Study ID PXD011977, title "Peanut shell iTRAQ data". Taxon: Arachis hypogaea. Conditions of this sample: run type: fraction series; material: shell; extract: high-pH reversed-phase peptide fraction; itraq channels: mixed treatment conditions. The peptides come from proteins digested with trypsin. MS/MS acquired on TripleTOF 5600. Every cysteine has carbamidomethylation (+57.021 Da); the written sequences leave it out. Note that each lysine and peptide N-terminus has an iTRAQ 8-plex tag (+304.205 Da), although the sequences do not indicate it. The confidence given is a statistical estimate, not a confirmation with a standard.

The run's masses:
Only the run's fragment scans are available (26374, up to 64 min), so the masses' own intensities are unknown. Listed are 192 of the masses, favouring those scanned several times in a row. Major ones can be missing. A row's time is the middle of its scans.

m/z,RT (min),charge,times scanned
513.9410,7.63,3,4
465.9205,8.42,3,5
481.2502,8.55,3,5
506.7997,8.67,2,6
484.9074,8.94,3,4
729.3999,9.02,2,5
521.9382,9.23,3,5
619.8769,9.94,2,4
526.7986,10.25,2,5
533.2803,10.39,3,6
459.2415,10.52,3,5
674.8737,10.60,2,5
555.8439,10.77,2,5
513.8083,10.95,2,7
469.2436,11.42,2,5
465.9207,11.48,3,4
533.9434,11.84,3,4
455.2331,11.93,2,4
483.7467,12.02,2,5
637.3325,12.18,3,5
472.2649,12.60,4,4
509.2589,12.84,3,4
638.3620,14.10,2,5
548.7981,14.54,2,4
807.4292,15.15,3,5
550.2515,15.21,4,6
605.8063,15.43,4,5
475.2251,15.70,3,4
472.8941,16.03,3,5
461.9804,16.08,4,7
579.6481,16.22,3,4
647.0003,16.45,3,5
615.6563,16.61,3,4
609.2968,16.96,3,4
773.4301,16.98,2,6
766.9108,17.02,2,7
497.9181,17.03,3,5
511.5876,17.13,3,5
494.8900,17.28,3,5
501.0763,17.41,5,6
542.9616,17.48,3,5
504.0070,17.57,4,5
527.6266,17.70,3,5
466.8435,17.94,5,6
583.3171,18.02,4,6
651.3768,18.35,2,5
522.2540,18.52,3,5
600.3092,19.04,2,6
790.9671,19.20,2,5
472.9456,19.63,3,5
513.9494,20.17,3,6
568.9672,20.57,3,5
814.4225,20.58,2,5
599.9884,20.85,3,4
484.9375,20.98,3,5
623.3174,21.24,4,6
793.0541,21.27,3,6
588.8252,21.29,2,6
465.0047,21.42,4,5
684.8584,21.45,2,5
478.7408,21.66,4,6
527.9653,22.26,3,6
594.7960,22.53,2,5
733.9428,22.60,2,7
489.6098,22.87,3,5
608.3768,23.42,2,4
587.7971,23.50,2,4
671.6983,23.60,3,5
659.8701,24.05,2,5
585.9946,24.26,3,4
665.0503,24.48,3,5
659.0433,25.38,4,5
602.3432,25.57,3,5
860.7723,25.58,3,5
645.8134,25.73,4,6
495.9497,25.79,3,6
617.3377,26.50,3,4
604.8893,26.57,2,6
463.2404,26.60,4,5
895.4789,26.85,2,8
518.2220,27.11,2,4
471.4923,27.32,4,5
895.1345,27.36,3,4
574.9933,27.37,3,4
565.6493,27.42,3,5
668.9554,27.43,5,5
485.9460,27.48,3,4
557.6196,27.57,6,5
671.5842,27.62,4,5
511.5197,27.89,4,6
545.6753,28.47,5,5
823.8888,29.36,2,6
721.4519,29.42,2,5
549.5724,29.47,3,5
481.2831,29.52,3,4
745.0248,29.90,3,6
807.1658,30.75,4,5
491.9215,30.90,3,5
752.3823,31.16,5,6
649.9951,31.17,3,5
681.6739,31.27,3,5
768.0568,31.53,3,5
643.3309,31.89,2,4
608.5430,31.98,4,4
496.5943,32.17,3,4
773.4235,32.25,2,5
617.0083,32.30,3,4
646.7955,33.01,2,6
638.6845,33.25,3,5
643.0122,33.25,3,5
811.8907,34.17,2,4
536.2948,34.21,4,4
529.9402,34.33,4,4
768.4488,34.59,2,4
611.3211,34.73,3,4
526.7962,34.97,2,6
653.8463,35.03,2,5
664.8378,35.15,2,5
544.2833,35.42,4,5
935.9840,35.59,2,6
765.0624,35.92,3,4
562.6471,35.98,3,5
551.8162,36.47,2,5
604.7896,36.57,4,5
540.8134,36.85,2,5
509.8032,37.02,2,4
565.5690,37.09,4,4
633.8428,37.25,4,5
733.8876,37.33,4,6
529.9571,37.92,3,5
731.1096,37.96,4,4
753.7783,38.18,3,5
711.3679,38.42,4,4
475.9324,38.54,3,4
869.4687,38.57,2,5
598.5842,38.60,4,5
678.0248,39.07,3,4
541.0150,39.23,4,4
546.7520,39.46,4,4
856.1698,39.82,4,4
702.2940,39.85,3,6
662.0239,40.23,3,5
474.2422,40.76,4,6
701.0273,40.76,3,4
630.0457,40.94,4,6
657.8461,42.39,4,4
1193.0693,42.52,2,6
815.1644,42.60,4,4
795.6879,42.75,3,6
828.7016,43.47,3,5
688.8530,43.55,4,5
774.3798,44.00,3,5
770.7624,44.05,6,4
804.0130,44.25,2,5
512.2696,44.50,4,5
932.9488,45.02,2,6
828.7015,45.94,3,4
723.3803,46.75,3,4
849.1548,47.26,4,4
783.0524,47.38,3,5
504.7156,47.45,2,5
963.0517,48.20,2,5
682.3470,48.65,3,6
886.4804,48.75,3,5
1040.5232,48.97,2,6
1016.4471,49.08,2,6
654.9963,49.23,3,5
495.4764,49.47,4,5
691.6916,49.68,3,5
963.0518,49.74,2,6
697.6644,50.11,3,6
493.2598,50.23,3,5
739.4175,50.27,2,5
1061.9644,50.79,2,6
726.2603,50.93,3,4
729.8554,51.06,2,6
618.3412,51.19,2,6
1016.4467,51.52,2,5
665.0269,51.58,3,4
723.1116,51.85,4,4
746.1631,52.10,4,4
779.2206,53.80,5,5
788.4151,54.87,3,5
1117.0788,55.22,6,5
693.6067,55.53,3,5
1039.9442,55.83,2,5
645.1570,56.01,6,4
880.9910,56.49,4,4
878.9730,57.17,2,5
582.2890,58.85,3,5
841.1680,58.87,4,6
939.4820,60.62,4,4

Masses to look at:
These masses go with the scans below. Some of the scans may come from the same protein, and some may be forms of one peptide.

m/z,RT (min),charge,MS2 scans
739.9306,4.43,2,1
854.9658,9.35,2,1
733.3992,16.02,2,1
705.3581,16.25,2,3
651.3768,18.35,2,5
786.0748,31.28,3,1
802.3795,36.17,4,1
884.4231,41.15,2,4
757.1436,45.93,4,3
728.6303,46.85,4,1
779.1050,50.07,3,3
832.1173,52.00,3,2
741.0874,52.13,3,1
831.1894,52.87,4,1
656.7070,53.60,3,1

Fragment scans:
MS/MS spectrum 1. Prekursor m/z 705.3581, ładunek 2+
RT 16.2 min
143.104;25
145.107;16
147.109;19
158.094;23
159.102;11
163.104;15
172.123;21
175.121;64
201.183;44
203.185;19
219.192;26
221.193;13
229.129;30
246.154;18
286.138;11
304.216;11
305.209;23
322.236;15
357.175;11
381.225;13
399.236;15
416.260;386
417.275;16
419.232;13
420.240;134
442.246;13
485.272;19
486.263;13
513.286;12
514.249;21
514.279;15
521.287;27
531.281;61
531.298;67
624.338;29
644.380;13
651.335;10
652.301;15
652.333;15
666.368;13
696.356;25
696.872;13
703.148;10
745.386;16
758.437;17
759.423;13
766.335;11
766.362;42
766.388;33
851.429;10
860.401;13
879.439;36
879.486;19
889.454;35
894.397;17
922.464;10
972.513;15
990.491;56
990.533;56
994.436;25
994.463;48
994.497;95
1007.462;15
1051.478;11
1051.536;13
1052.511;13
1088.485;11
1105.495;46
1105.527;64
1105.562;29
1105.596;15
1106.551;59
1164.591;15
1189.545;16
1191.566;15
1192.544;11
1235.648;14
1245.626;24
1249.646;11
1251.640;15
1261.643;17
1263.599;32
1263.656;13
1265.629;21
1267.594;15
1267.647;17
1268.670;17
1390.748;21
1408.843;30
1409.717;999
Plausible peptides:
1. DTMNIN(deam)GLAR (very strong, 99%)
From: Lipoxygenase (DS421_19g647410, A0A6B9V5K7)
Identified fragments: 175.12 [y1], 246.15 [y2], 416.26 [y4], 531.28 [y5], 644.38 [y6], 889.45 [y8], 990.49 [y9], 420.24 [b1], 521.29 [b2], 652.33 [b3], 766.36 [b4], 879.44 [b5], 994.50 [b6], 1164.59 [b8], 1235.65 [b9], 158.09 [y1-NH3], 229.13 [y2-NH3], 399.24 [y4-NH3], 624.34 [a3], 696.36 [p-H2O²⁺], 696.87 [p-NH3²⁺], 286.14 [internal IN(deam)G], 357.18 [internal N(deam)GLA]

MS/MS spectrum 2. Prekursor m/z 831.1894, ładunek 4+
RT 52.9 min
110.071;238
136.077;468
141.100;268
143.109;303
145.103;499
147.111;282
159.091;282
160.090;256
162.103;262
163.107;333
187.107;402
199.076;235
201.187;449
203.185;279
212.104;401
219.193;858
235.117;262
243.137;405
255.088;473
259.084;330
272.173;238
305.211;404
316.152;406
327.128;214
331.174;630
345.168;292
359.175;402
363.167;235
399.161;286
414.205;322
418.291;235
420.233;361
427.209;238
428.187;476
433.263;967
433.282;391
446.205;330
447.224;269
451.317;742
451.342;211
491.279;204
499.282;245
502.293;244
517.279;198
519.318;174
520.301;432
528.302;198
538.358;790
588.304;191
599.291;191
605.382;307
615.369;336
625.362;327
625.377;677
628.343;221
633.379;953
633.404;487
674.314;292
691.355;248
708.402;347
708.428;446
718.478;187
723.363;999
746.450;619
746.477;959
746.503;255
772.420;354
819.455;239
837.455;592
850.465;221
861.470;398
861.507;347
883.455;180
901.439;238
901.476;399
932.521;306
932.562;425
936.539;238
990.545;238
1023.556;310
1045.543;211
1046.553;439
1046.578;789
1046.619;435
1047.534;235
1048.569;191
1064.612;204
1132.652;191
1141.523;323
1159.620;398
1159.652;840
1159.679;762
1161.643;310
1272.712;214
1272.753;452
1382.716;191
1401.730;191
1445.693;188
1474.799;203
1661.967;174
Plausible peptides:
1. QSLIN(deam)AGGIIEQSFLPGGFSVEM(ox)SSK (very strong, 98%)
From: Lipoxygenase (DS421_19g647410, A0A6B9V5K7)
Identified fragments: 451.32 [y1], 538.36 [y2], 625.38 [y3], 772.42 [y4], 901.48 [y5], 723.36 [y11²⁺], 1401.73 [y24²⁺], 520.30 [b2], 633.38 [b3], 746.48 [b4], 861.51 [b5], 932.52 [b6], 1046.58 [b8], 1159.65 [b9], 1272.75 [b10], 883.46 [y5-H2O], 1023.56 [y7-CH4SO], 502.29 [b2-H2O], 615.37 [b3-H2O], 605.38 [a3], 718.48 [a4], 212.10 [internal PGG], 316.15 [internal SVE], 363.17 [internal QSF], 446.21 [internal PGGFS], 305.21 [tag ion]

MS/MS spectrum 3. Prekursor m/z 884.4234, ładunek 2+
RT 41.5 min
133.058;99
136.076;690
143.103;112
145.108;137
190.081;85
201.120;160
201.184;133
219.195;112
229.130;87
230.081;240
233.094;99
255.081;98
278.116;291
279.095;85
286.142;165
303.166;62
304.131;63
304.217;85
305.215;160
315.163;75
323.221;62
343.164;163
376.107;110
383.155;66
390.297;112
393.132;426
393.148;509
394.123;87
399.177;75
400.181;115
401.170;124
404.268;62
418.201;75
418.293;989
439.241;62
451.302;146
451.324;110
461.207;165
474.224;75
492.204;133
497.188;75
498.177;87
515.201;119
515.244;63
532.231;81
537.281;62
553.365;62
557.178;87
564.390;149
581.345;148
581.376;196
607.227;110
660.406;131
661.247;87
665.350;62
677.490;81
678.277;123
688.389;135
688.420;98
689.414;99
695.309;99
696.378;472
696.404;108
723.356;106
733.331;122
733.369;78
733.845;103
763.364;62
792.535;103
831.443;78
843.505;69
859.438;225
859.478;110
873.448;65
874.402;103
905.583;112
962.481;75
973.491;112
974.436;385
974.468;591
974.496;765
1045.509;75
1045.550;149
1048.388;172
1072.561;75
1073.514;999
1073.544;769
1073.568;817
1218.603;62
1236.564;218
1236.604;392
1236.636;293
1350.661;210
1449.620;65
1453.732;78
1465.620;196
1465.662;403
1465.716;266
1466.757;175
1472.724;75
Plausible peptides:
1. IYDYDVYNDLGN (very strong, 99%)
From: Lipoxygenase (DS421_19g647410, A0A6B9V5K7)
Identified fragments: 133.06 [y1], 190.08 [y2], 303.17 [y3], 418.20 [y4], 532.23 [y5], 695.31 [y6], 418.29 [b1], 581.35 [b2], 696.38 [b3], 859.44 [b4], 974.47 [b5], 1073.54 [b6], 1236.60 [b7], 1350.66 [b8], 1465.66 [b9], 286.14 [y3-NH3], 400.18 [y4-H2O], 401.17 [y4-NH3], 515.20 [y5-NH3], 678.28 [y6-NH3], 1218.60 [b7-H2O], 390.30 [a1], 553.37 [a2], 831.44 [a4], 394.12 [internal DYD], 492.20 [internal DVYN], 136.08 [imm(Y)]

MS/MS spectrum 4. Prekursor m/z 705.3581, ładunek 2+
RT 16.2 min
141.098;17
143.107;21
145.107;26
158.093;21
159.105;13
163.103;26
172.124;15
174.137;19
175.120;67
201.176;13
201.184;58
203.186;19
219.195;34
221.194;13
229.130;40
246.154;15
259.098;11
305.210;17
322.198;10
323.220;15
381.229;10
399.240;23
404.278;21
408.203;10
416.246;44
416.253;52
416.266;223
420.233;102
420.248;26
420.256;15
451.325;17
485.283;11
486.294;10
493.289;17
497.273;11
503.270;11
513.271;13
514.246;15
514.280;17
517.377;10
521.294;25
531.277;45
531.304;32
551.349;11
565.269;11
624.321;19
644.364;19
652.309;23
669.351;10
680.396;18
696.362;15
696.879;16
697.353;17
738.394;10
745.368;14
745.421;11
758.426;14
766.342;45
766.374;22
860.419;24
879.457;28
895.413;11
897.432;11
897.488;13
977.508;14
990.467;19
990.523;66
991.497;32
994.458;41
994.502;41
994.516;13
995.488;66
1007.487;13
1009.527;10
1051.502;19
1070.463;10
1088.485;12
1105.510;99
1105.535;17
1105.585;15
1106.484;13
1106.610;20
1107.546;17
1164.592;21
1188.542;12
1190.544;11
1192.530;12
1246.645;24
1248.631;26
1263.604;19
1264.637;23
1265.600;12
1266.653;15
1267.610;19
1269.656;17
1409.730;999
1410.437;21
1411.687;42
The same precursor as scan 1 and at about the same time. Shared peaks include scan 1's b2, b4, b5, b8, y1, y2, y4 and y6.
Plausible peptides:
1. DTMNIN(deam)GLAR (very strong, 99%)
From: Lipoxygenase (DS421_19g647410, A0A6B9V5K7)
Identified fragments: 175.12 [y1], 246.15 [y2], 416.27 [y4], 644.36 [y6], 758.43 [y7], 990.52 [y9], 420.23 [b1], 521.29 [b2], 766.37 [b4], 879.46 [b5], 1051.50 [b7], 1164.59 [b8], 158.09 [y1-NH3], 229.13 [y2-NH3], 399.24 [y4-NH3], 503.27 [b2-H2O], 493.29 [a2], 624.32 [a3], 696.36 [p-H2O²⁺]

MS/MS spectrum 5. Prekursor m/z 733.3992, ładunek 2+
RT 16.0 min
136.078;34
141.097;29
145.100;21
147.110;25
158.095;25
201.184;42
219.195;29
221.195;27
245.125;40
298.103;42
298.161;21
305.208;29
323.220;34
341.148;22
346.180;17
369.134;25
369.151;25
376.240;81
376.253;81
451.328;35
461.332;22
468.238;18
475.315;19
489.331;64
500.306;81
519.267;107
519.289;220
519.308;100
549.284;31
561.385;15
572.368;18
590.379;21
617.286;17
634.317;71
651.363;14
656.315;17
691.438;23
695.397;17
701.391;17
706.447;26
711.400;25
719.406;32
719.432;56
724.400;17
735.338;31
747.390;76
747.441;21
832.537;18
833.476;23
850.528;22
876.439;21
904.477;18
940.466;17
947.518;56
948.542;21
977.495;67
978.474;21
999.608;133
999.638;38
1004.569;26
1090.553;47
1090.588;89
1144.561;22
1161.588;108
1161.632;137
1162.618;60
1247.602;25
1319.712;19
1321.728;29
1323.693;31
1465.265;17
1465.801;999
Plausible peptides:
1. AITELN(deam)GVTSR (very strong, 99%)
From: Coatomer subunit gamma (Ahy_A03g016545, A0A445E3K4)
Identified fragments: 519.29 [y5], 634.32 [y6], 747.39 [y7], 876.44 [y8], 977.50 [y9], 1090.59 [y10], 376.25 [b1], 489.33 [b2], 590.38 [b3], 719.43 [b4], 947.52 [b6], 1004.57 [b7], 158.10 [y1-NH3], 245.13 [y2-NH3], 617.29 [y6-NH3], 572.37 [b3-H2O], 461.33 [a2], 724.40 [p-H2O²⁺]

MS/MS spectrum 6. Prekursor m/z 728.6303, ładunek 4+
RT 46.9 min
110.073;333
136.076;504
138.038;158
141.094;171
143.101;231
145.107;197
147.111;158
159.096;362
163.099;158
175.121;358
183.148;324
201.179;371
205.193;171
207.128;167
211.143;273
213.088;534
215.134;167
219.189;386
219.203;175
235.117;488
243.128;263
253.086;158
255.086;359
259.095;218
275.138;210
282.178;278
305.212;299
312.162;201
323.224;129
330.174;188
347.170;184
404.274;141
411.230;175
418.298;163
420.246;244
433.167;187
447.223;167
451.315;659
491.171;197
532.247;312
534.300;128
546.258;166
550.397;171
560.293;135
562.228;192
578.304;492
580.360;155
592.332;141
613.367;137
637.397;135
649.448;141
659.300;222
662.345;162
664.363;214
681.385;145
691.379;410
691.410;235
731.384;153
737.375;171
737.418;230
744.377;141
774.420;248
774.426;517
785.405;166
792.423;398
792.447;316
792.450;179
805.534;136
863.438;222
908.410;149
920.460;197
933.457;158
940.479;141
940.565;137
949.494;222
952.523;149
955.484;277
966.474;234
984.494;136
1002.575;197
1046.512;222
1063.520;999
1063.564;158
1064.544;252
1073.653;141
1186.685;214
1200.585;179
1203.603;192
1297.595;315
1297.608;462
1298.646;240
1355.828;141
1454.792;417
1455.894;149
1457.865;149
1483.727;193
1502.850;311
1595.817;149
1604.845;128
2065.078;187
Plausible peptides:
1. DGTLTPLAIELSVPHPGGDTFGAVSR (strong, 90%)
From: Lipoxygenase (DS421_19g647410, A0A6B9V5K7)
Identified fragments: 175.12 [y1], 966.47 [y10], 1063.52 [y11], 1200.59 [y12], 1297.61 [y13], 1483.73 [y15], 863.44 [y17²⁺], 955.48 [y19²⁺], 420.25 [b1], 578.30 [b3], 691.38 [b4], 792.45 [b5], 1002.58 [b7], 1186.69 [b9], 560.29 [b3-H2O], 774.43 [b5-H2O], 637.40 [internal PLAIEL], 110.07 [imm(H)], 305.21 [tag ion]

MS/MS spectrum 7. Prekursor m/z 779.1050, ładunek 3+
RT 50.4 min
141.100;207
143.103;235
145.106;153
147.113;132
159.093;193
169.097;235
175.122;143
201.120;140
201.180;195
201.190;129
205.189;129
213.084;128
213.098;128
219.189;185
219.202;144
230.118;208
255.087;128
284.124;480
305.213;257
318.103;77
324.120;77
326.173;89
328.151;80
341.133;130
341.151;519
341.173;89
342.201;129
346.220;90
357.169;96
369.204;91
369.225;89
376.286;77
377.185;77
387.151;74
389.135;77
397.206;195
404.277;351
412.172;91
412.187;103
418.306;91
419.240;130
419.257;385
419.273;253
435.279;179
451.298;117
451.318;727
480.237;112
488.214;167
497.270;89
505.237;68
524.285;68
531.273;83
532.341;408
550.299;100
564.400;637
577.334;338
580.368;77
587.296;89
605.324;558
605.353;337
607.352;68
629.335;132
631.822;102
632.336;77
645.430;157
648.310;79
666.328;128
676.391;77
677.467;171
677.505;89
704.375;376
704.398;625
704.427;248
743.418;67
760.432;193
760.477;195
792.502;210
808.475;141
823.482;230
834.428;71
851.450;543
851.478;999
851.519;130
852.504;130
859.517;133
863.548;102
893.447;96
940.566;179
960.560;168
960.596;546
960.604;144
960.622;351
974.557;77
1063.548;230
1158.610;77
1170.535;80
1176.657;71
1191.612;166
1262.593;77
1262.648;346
Plausible peptides:
1. NWVFPDQALPADLIK (very strong, 99%)
From: Lipoxygenase (DS421_19g647410, A0A6B9V5K7)
Identified fragments: 451.32 [y1], 564.40 [y2], 792.50 [y4], 863.55 [y5], 960.60 [y6], 419.26 [b1], 605.32 [b2], 704.40 [b3], 851.48 [b4], 1063.55 [b6], 1191.61 [b7], 1262.65 [b8], 577.33 [a2], 284.12 [internal PAD], 342.20 [internal DLI], 397.21 [internal LPAD], 488.21 [internal FPDQ], 159.09 [imm(W)], 305.21 [tag ion]

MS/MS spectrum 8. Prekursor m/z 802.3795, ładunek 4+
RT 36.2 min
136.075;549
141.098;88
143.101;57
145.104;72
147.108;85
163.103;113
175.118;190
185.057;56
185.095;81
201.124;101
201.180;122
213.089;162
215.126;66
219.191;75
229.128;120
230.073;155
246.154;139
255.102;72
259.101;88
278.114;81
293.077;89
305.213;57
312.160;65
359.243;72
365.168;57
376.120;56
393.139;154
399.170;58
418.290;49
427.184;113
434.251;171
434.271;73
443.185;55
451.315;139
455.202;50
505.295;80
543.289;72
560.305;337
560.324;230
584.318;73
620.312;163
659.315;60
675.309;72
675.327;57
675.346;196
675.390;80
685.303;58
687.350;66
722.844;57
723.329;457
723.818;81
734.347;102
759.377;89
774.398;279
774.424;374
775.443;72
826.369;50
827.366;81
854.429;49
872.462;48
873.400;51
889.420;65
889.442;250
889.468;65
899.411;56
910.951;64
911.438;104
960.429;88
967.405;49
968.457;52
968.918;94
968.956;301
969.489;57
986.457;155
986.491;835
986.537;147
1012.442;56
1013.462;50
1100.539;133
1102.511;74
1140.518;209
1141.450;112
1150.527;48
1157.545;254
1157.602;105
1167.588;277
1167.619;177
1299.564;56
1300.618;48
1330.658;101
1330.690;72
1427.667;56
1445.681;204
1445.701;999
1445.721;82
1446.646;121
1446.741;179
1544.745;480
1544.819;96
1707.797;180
Plausible peptides:
1. EADRIYDYDVYNDLGNPDVDNSLAR (very strong, 99%)
From: Lipoxygenase (DS421_19g647410, A0A6B9V5K7)
Identified fragments: 175.12 [y1], 246.15 [y2], 359.24 [y3], 560.32 [y5], 675.35 [y6], 774.40 [y7], 889.44 [y8], 986.49 [y9], 1100.54 [y10], 1157.55 [y11], 434.25 [b1], 505.30 [b2], 620.31 [b3], 1167.59 [b7], 1330.66 [b8], 1445.68 [b9], 1544.75 [b10], 1707.80 [b11], 854.43 [b11²⁺], 911.44 [b12²⁺], 968.96 [b13²⁺], 229.13 [y2-NH3], 215.13 [y4-NH3²⁺], 543.29 [y5-NH3], 1140.52 [y11-NH3], 872.46 [b5-NH3], 1427.67 [b9-H2O], 960.43 [b13-NH3²⁺], 1102.51 [b16-NH3²⁺], 1150.53 [b17-H2O²⁺], 201.12 [internal SL], 278.11 [internal YN], 393.14 [internal YND], 427.18 [internal PDVD], 136.08 [imm(Y)], 305.21 [tag ion]

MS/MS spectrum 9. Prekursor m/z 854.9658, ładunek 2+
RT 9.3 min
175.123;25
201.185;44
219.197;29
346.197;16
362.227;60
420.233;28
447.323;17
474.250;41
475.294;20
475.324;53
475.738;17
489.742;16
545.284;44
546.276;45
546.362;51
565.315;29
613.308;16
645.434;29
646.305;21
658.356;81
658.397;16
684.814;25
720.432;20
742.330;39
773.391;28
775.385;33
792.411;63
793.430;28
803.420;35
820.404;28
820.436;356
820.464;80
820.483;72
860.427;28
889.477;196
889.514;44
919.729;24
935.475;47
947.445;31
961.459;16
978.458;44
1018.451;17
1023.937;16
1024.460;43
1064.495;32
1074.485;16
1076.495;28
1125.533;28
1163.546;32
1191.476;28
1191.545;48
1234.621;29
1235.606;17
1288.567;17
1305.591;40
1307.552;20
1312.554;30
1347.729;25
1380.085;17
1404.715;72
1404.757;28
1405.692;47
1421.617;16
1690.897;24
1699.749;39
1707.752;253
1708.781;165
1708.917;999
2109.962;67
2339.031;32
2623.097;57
Plausible peptides:
1. GLAVEDPSAPHGVR (very strong, 99%)
From: Lipoxygenase (DS421_19g647410, A0A6B9V5K7)
Identified fragments: 565.32 [y5], 820.44 [y8], 935.48 [y9], 1064.50 [y10], 1234.62 [y12], 362.23 [b1], 475.32 [b2], 546.36 [b3], 645.43 [b4], 889.48 [b6], 803.42 [y8-NH3], 447.32 [a2], 1708.92 [p]

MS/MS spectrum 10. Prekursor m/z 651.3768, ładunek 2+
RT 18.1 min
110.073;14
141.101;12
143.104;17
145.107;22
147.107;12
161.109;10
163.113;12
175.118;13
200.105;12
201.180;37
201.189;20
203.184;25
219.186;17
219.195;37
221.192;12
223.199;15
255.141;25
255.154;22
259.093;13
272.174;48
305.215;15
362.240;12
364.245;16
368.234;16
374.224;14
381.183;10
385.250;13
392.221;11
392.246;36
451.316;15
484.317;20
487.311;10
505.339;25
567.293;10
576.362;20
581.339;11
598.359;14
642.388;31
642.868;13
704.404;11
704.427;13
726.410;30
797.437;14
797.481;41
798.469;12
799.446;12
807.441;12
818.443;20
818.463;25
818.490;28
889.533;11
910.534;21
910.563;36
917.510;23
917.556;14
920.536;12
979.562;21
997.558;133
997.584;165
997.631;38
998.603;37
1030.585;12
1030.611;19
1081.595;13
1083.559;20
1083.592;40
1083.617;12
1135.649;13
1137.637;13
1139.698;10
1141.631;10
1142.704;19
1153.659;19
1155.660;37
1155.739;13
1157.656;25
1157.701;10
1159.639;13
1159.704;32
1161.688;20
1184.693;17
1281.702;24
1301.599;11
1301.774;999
Plausible peptides:
1. SLAQNVLPR (strong, 90%)
From: Lipoxygenase (DS421_19g647410, A0A6B9V5K7)
Identified fragments: 175.12 [y1], 272.17 [y2], 385.25 [y3], 484.32 [y4], 598.36 [y5], 726.41 [y6], 910.53 [y8], 392.25 [b1], 505.34 [b2], 576.36 [b3], 704.43 [b4], 818.46 [b5], 1030.61 [b7], 255.14 [y2-NH3], 368.23 [y3-NH3], 581.34 [y5-NH3], 487.31 [b2-H2O], 364.25 [a1], 642.39 [p-H2O²⁺], 642.87 [p-NH3²⁺], 1301.77 [p]

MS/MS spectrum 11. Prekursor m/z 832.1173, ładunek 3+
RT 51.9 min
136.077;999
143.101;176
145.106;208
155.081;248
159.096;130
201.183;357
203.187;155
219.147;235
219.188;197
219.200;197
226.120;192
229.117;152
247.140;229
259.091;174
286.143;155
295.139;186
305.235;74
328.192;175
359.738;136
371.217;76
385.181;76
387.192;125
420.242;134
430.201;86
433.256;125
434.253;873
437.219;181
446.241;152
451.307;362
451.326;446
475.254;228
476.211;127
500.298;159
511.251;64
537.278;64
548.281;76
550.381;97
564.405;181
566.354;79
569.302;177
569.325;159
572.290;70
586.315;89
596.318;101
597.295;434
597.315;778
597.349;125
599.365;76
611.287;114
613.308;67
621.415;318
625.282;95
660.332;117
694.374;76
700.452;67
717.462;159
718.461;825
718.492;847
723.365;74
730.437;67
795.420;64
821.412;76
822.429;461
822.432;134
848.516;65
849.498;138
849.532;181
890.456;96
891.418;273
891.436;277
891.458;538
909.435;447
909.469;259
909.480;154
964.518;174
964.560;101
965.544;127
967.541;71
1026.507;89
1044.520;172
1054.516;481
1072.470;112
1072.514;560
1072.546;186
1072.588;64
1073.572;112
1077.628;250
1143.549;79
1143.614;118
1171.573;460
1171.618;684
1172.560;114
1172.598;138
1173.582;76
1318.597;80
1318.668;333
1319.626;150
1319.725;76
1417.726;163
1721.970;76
Plausible peptides:
1. EYPQSYVFVIDMPGLK (very strong, 99%)
From: SHSP domain-containing protein (Ahy_A07g033254, A0A445C8Q9)
Identified fragments: 451.33 [y1], 564.41 [y2], 621.42 [y3], 359.74 [y4²⁺], 849.53 [y5], 964.56 [y6], 1077.63 [y7], 434.25 [b1], 597.32 [b2], 694.37 [b3], 822.43 [b4], 909.47 [b5], 1072.51 [b6], 1171.57 [b7], 1318.67 [b8], 1417.73 [b9], 891.46 [b5-H2O], 1054.52 [b6-H2O], 569.33 [a2], 475.25 [internal FVID], 476.21 [internal YPQS], 136.08 [imm(Y)]

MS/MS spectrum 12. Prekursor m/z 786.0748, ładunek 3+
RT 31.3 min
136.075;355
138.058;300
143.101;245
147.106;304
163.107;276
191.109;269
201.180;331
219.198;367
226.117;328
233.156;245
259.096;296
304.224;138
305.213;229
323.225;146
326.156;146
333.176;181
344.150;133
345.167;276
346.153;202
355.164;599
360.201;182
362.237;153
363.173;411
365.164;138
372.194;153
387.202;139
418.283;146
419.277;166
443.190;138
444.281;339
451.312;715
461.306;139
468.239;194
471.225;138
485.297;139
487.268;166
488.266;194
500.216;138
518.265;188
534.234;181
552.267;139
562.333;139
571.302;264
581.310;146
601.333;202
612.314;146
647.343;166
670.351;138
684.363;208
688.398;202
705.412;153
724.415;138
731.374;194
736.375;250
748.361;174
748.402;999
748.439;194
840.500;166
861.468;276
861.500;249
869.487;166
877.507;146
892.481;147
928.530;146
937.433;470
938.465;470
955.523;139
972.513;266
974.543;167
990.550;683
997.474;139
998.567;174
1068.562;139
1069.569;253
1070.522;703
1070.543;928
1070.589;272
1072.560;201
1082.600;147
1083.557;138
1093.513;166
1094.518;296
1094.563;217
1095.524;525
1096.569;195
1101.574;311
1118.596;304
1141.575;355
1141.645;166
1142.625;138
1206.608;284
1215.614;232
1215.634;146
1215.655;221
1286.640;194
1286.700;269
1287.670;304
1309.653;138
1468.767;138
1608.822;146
Plausible peptides: none found

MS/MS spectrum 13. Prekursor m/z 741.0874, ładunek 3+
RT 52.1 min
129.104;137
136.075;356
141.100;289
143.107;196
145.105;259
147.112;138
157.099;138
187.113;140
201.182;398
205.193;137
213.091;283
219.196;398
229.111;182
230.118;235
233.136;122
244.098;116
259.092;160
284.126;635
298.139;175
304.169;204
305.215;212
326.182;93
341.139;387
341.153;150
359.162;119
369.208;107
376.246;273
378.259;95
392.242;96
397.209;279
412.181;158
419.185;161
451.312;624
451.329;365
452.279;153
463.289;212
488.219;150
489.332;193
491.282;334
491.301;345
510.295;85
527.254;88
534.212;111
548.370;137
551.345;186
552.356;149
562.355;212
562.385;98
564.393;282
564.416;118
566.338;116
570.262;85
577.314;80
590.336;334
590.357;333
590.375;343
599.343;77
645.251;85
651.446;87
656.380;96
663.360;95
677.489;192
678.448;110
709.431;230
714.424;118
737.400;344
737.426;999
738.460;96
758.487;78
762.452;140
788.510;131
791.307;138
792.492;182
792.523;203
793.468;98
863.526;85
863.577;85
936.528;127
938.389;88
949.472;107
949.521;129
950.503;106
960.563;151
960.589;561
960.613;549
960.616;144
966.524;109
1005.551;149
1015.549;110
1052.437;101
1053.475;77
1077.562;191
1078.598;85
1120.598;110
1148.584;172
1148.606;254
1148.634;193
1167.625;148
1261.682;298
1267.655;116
Relative to scan 7, the neutral mass is about 114.05 Da lighter. Recurring here: scan 7's y1, y2 and y6. Shifted by that mass: that scan's b3 to 590.36 (b2 here), b4 to 737.43 (b3 here), b7 to 1077.56 (b6 here), b8 to 1148.61 (b7 here).
Plausible peptides:
1. WVFPDQALPADLIK (very strong, 99%)
From: Lipoxygenase (DS421_19g647410, A0A6B9V5K7)
Identified fragments: 451.31 [y1], 564.39 [y2], 677.49 [y3], 792.52 [y4], 960.61 [y6], 491.30 [b1], 590.36 [b2], 737.43 [b3], 949.52 [b5], 1077.56 [b6], 1148.61 [b7], 1261.68 [b8], 463.29 [a1], 562.36 [a2], 709.43 [a3], 284.13 [internal PAD], 397.21 [internal LPAD], 412.18 [internal PDQA], 510.30 [internal PADLI], 305.22 [tag ion]

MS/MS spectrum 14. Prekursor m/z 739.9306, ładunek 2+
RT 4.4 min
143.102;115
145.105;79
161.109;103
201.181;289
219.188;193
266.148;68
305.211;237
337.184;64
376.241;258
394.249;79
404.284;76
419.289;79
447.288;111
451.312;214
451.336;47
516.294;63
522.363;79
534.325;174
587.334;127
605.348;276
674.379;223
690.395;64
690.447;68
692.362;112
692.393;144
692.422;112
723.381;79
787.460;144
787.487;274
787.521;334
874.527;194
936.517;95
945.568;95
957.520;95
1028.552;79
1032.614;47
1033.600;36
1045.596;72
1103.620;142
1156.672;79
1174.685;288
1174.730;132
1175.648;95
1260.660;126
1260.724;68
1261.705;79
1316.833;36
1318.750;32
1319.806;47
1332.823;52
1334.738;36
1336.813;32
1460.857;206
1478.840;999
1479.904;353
Plausible peptides:
1. AASASPPAAK (very strong, 99%)
From: Biotin carboxyl carrier protein of acetyl-CoA carboxylase (Ahy_B04g073659, A0A444ZQZ4)
Identified fragments: 451.31 [y1], 522.36 [y2], 690.45 [y4], 787.49 [y5], 394.25 [y5²⁺], 874.53 [y6], 945.57 [y7], 1032.61 [y8], 1103.62 [y9], 447.29 [b2], 534.33 [b3], 605.35 [b4], 692.39 [b5], 957.52 [b8], 1028.55 [b9], 587.33 [b4-H2O], 674.38 [b5-H2O], 419.29 [a2], 266.15 [internal PPA], 337.18 [internal PPAA], 305.21 [tag ion]

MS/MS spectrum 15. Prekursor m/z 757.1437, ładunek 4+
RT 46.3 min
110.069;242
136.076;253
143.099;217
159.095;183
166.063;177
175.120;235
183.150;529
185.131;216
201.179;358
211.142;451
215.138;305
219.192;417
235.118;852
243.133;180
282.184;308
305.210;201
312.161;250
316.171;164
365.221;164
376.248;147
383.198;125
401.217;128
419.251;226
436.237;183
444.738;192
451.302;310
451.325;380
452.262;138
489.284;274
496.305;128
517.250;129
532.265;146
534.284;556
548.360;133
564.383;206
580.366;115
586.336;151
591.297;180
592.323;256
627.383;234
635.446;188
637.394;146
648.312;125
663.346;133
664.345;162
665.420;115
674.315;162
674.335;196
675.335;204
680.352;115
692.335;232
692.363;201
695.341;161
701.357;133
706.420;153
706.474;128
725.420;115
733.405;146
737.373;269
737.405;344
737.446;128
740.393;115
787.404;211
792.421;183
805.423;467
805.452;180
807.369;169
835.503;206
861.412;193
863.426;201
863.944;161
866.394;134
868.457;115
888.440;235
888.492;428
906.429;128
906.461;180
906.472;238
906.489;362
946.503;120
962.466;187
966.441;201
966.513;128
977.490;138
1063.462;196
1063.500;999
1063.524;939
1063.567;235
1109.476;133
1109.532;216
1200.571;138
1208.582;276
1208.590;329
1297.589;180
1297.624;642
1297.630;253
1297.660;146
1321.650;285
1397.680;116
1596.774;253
Relative to scan 6, the neutral mass is about 114.05 Da heavier. Recurring here: scan 6's y1, y11, y12, y13 and y17²⁺. Moved by the same mass: scan 6's b3 to 692.36 (b4 here), b4 to 805.42 (b5 here), b5 to 906.49 (b6 here).
Plausible peptides:
1. NDGTLTPLAIELSVPHPGGDTFGAVSR (very strong, 99%)
From: Lipoxygenase (DS421_19g647410, A0A6B9V5K7)
Identified fragments: 175.12 [y1], 489.28 [y5], 737.41 [y7], 1063.52 [y11], 532.27 [y11²⁺], 1200.57 [y12], 1297.63 [y13], 863.43 [y17²⁺], 419.25 [b1], 534.28 [b2], 591.30 [b3], 692.36 [b4], 805.42 [b5], 906.49 [b6], 1297.66 [b23²⁺], 946.50 [y19-H2O²⁺], 517.25 [b2-NH3], 674.34 [b4-H2O], 675.34 [b4-NH3], 282.18 [internal PLA], 637.39 [internal PLAIEL], 110.07 [imm(H)]

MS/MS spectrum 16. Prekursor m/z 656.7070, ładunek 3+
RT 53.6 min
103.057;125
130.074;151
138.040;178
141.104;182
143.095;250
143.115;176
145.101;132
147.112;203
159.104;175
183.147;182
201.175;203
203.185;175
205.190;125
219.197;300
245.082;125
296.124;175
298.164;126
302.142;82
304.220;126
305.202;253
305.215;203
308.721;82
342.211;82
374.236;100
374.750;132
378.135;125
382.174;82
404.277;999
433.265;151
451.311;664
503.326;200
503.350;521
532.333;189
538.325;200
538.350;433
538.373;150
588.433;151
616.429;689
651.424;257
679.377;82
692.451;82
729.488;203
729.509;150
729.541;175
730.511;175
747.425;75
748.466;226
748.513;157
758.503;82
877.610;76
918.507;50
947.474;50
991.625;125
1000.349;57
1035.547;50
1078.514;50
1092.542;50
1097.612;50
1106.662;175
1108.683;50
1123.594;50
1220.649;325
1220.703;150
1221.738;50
Plausible peptides:
1. VVLLFDDNPLSK (very strong, 99%)
From: AAA+ ATPase domain-containing protein (Ahy_A08g041238, A0A445C241)
Identified fragments: 451.31 [y1], 538.35 [y2], 651.42 [y3], 374.75 [y4²⁺], 404.28 [b1], 503.35 [b2], 616.43 [b3], 729.51 [b4], 991.63 [b6], 1106.66 [b7], 1220.70 [b8], 588.43 [a3], 305.22 [tag ion]

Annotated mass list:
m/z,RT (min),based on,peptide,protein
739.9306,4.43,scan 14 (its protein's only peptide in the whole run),AASASPPAAK,Biotin carboxyl carrier protein of acetyl-CoA carboxylase (A0A444ZQZ4) (rests on one peptide)
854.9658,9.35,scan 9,GLAVEDPSAPHGVR,Lipoxygenase (A0A6B9V5K7)
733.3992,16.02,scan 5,AITELN(deam)GVTSR,Coatomer subunit gamma (A0A445E3K4)
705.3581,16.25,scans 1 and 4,DTMNIN(deam)GLAR,Lipoxygenase (A0A6B9V5K7)
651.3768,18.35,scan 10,SLAQNVLPR,Lipoxygenase (A0A6B9V5K7)
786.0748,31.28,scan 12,unknown,-
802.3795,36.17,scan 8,EADRIYDYDVYNDLGNPDVDNSLAR,Lipoxygenase (A0A6B9V5K7)
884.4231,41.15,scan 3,IYDYDVYNDLGN,Lipoxygenase (A0A6B9V5K7)
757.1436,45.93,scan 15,NDGTLTPLAIELSVPHPGGDTFGAVSR,Lipoxygenase (A0A6B9V5K7)
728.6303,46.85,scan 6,DGTLTPLAIELSVPHPGGDTFGAVSR,Lipoxygenase (A0A6B9V5K7)
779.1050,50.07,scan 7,NWVFPDQALPADLIK,Lipoxygenase (A0A6B9V5K7)
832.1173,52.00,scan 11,EYPQSYVFVIDMPGLK,SHSP domain-containing protein (A0A445C8Q9)
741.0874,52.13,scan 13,WVFPDQALPADLIK,Lipoxygenase (A0A6B9V5K7)
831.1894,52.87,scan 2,QSLIN(deam)AGGIIEQSFLPGGFSVEM(ox)SSK,Lipoxygenase (A0A6B9V5K7)
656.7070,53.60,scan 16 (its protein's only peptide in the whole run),VVLLFDDNPLSK,AAA+ ATPase domain-containing protein (A0A445C241) (rests on one peptide)

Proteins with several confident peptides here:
- Scans 1, 2, 3, 4, 6, 7, 8, 9, 10, 13 and 15: 10 peptides of Lipoxygenase (DS421_19g647410, A0A6B9V5K7). These scans cover residues 209-233, 291-299, 468-494, 563-598, 602-616 and 618-631 of its 867 residues.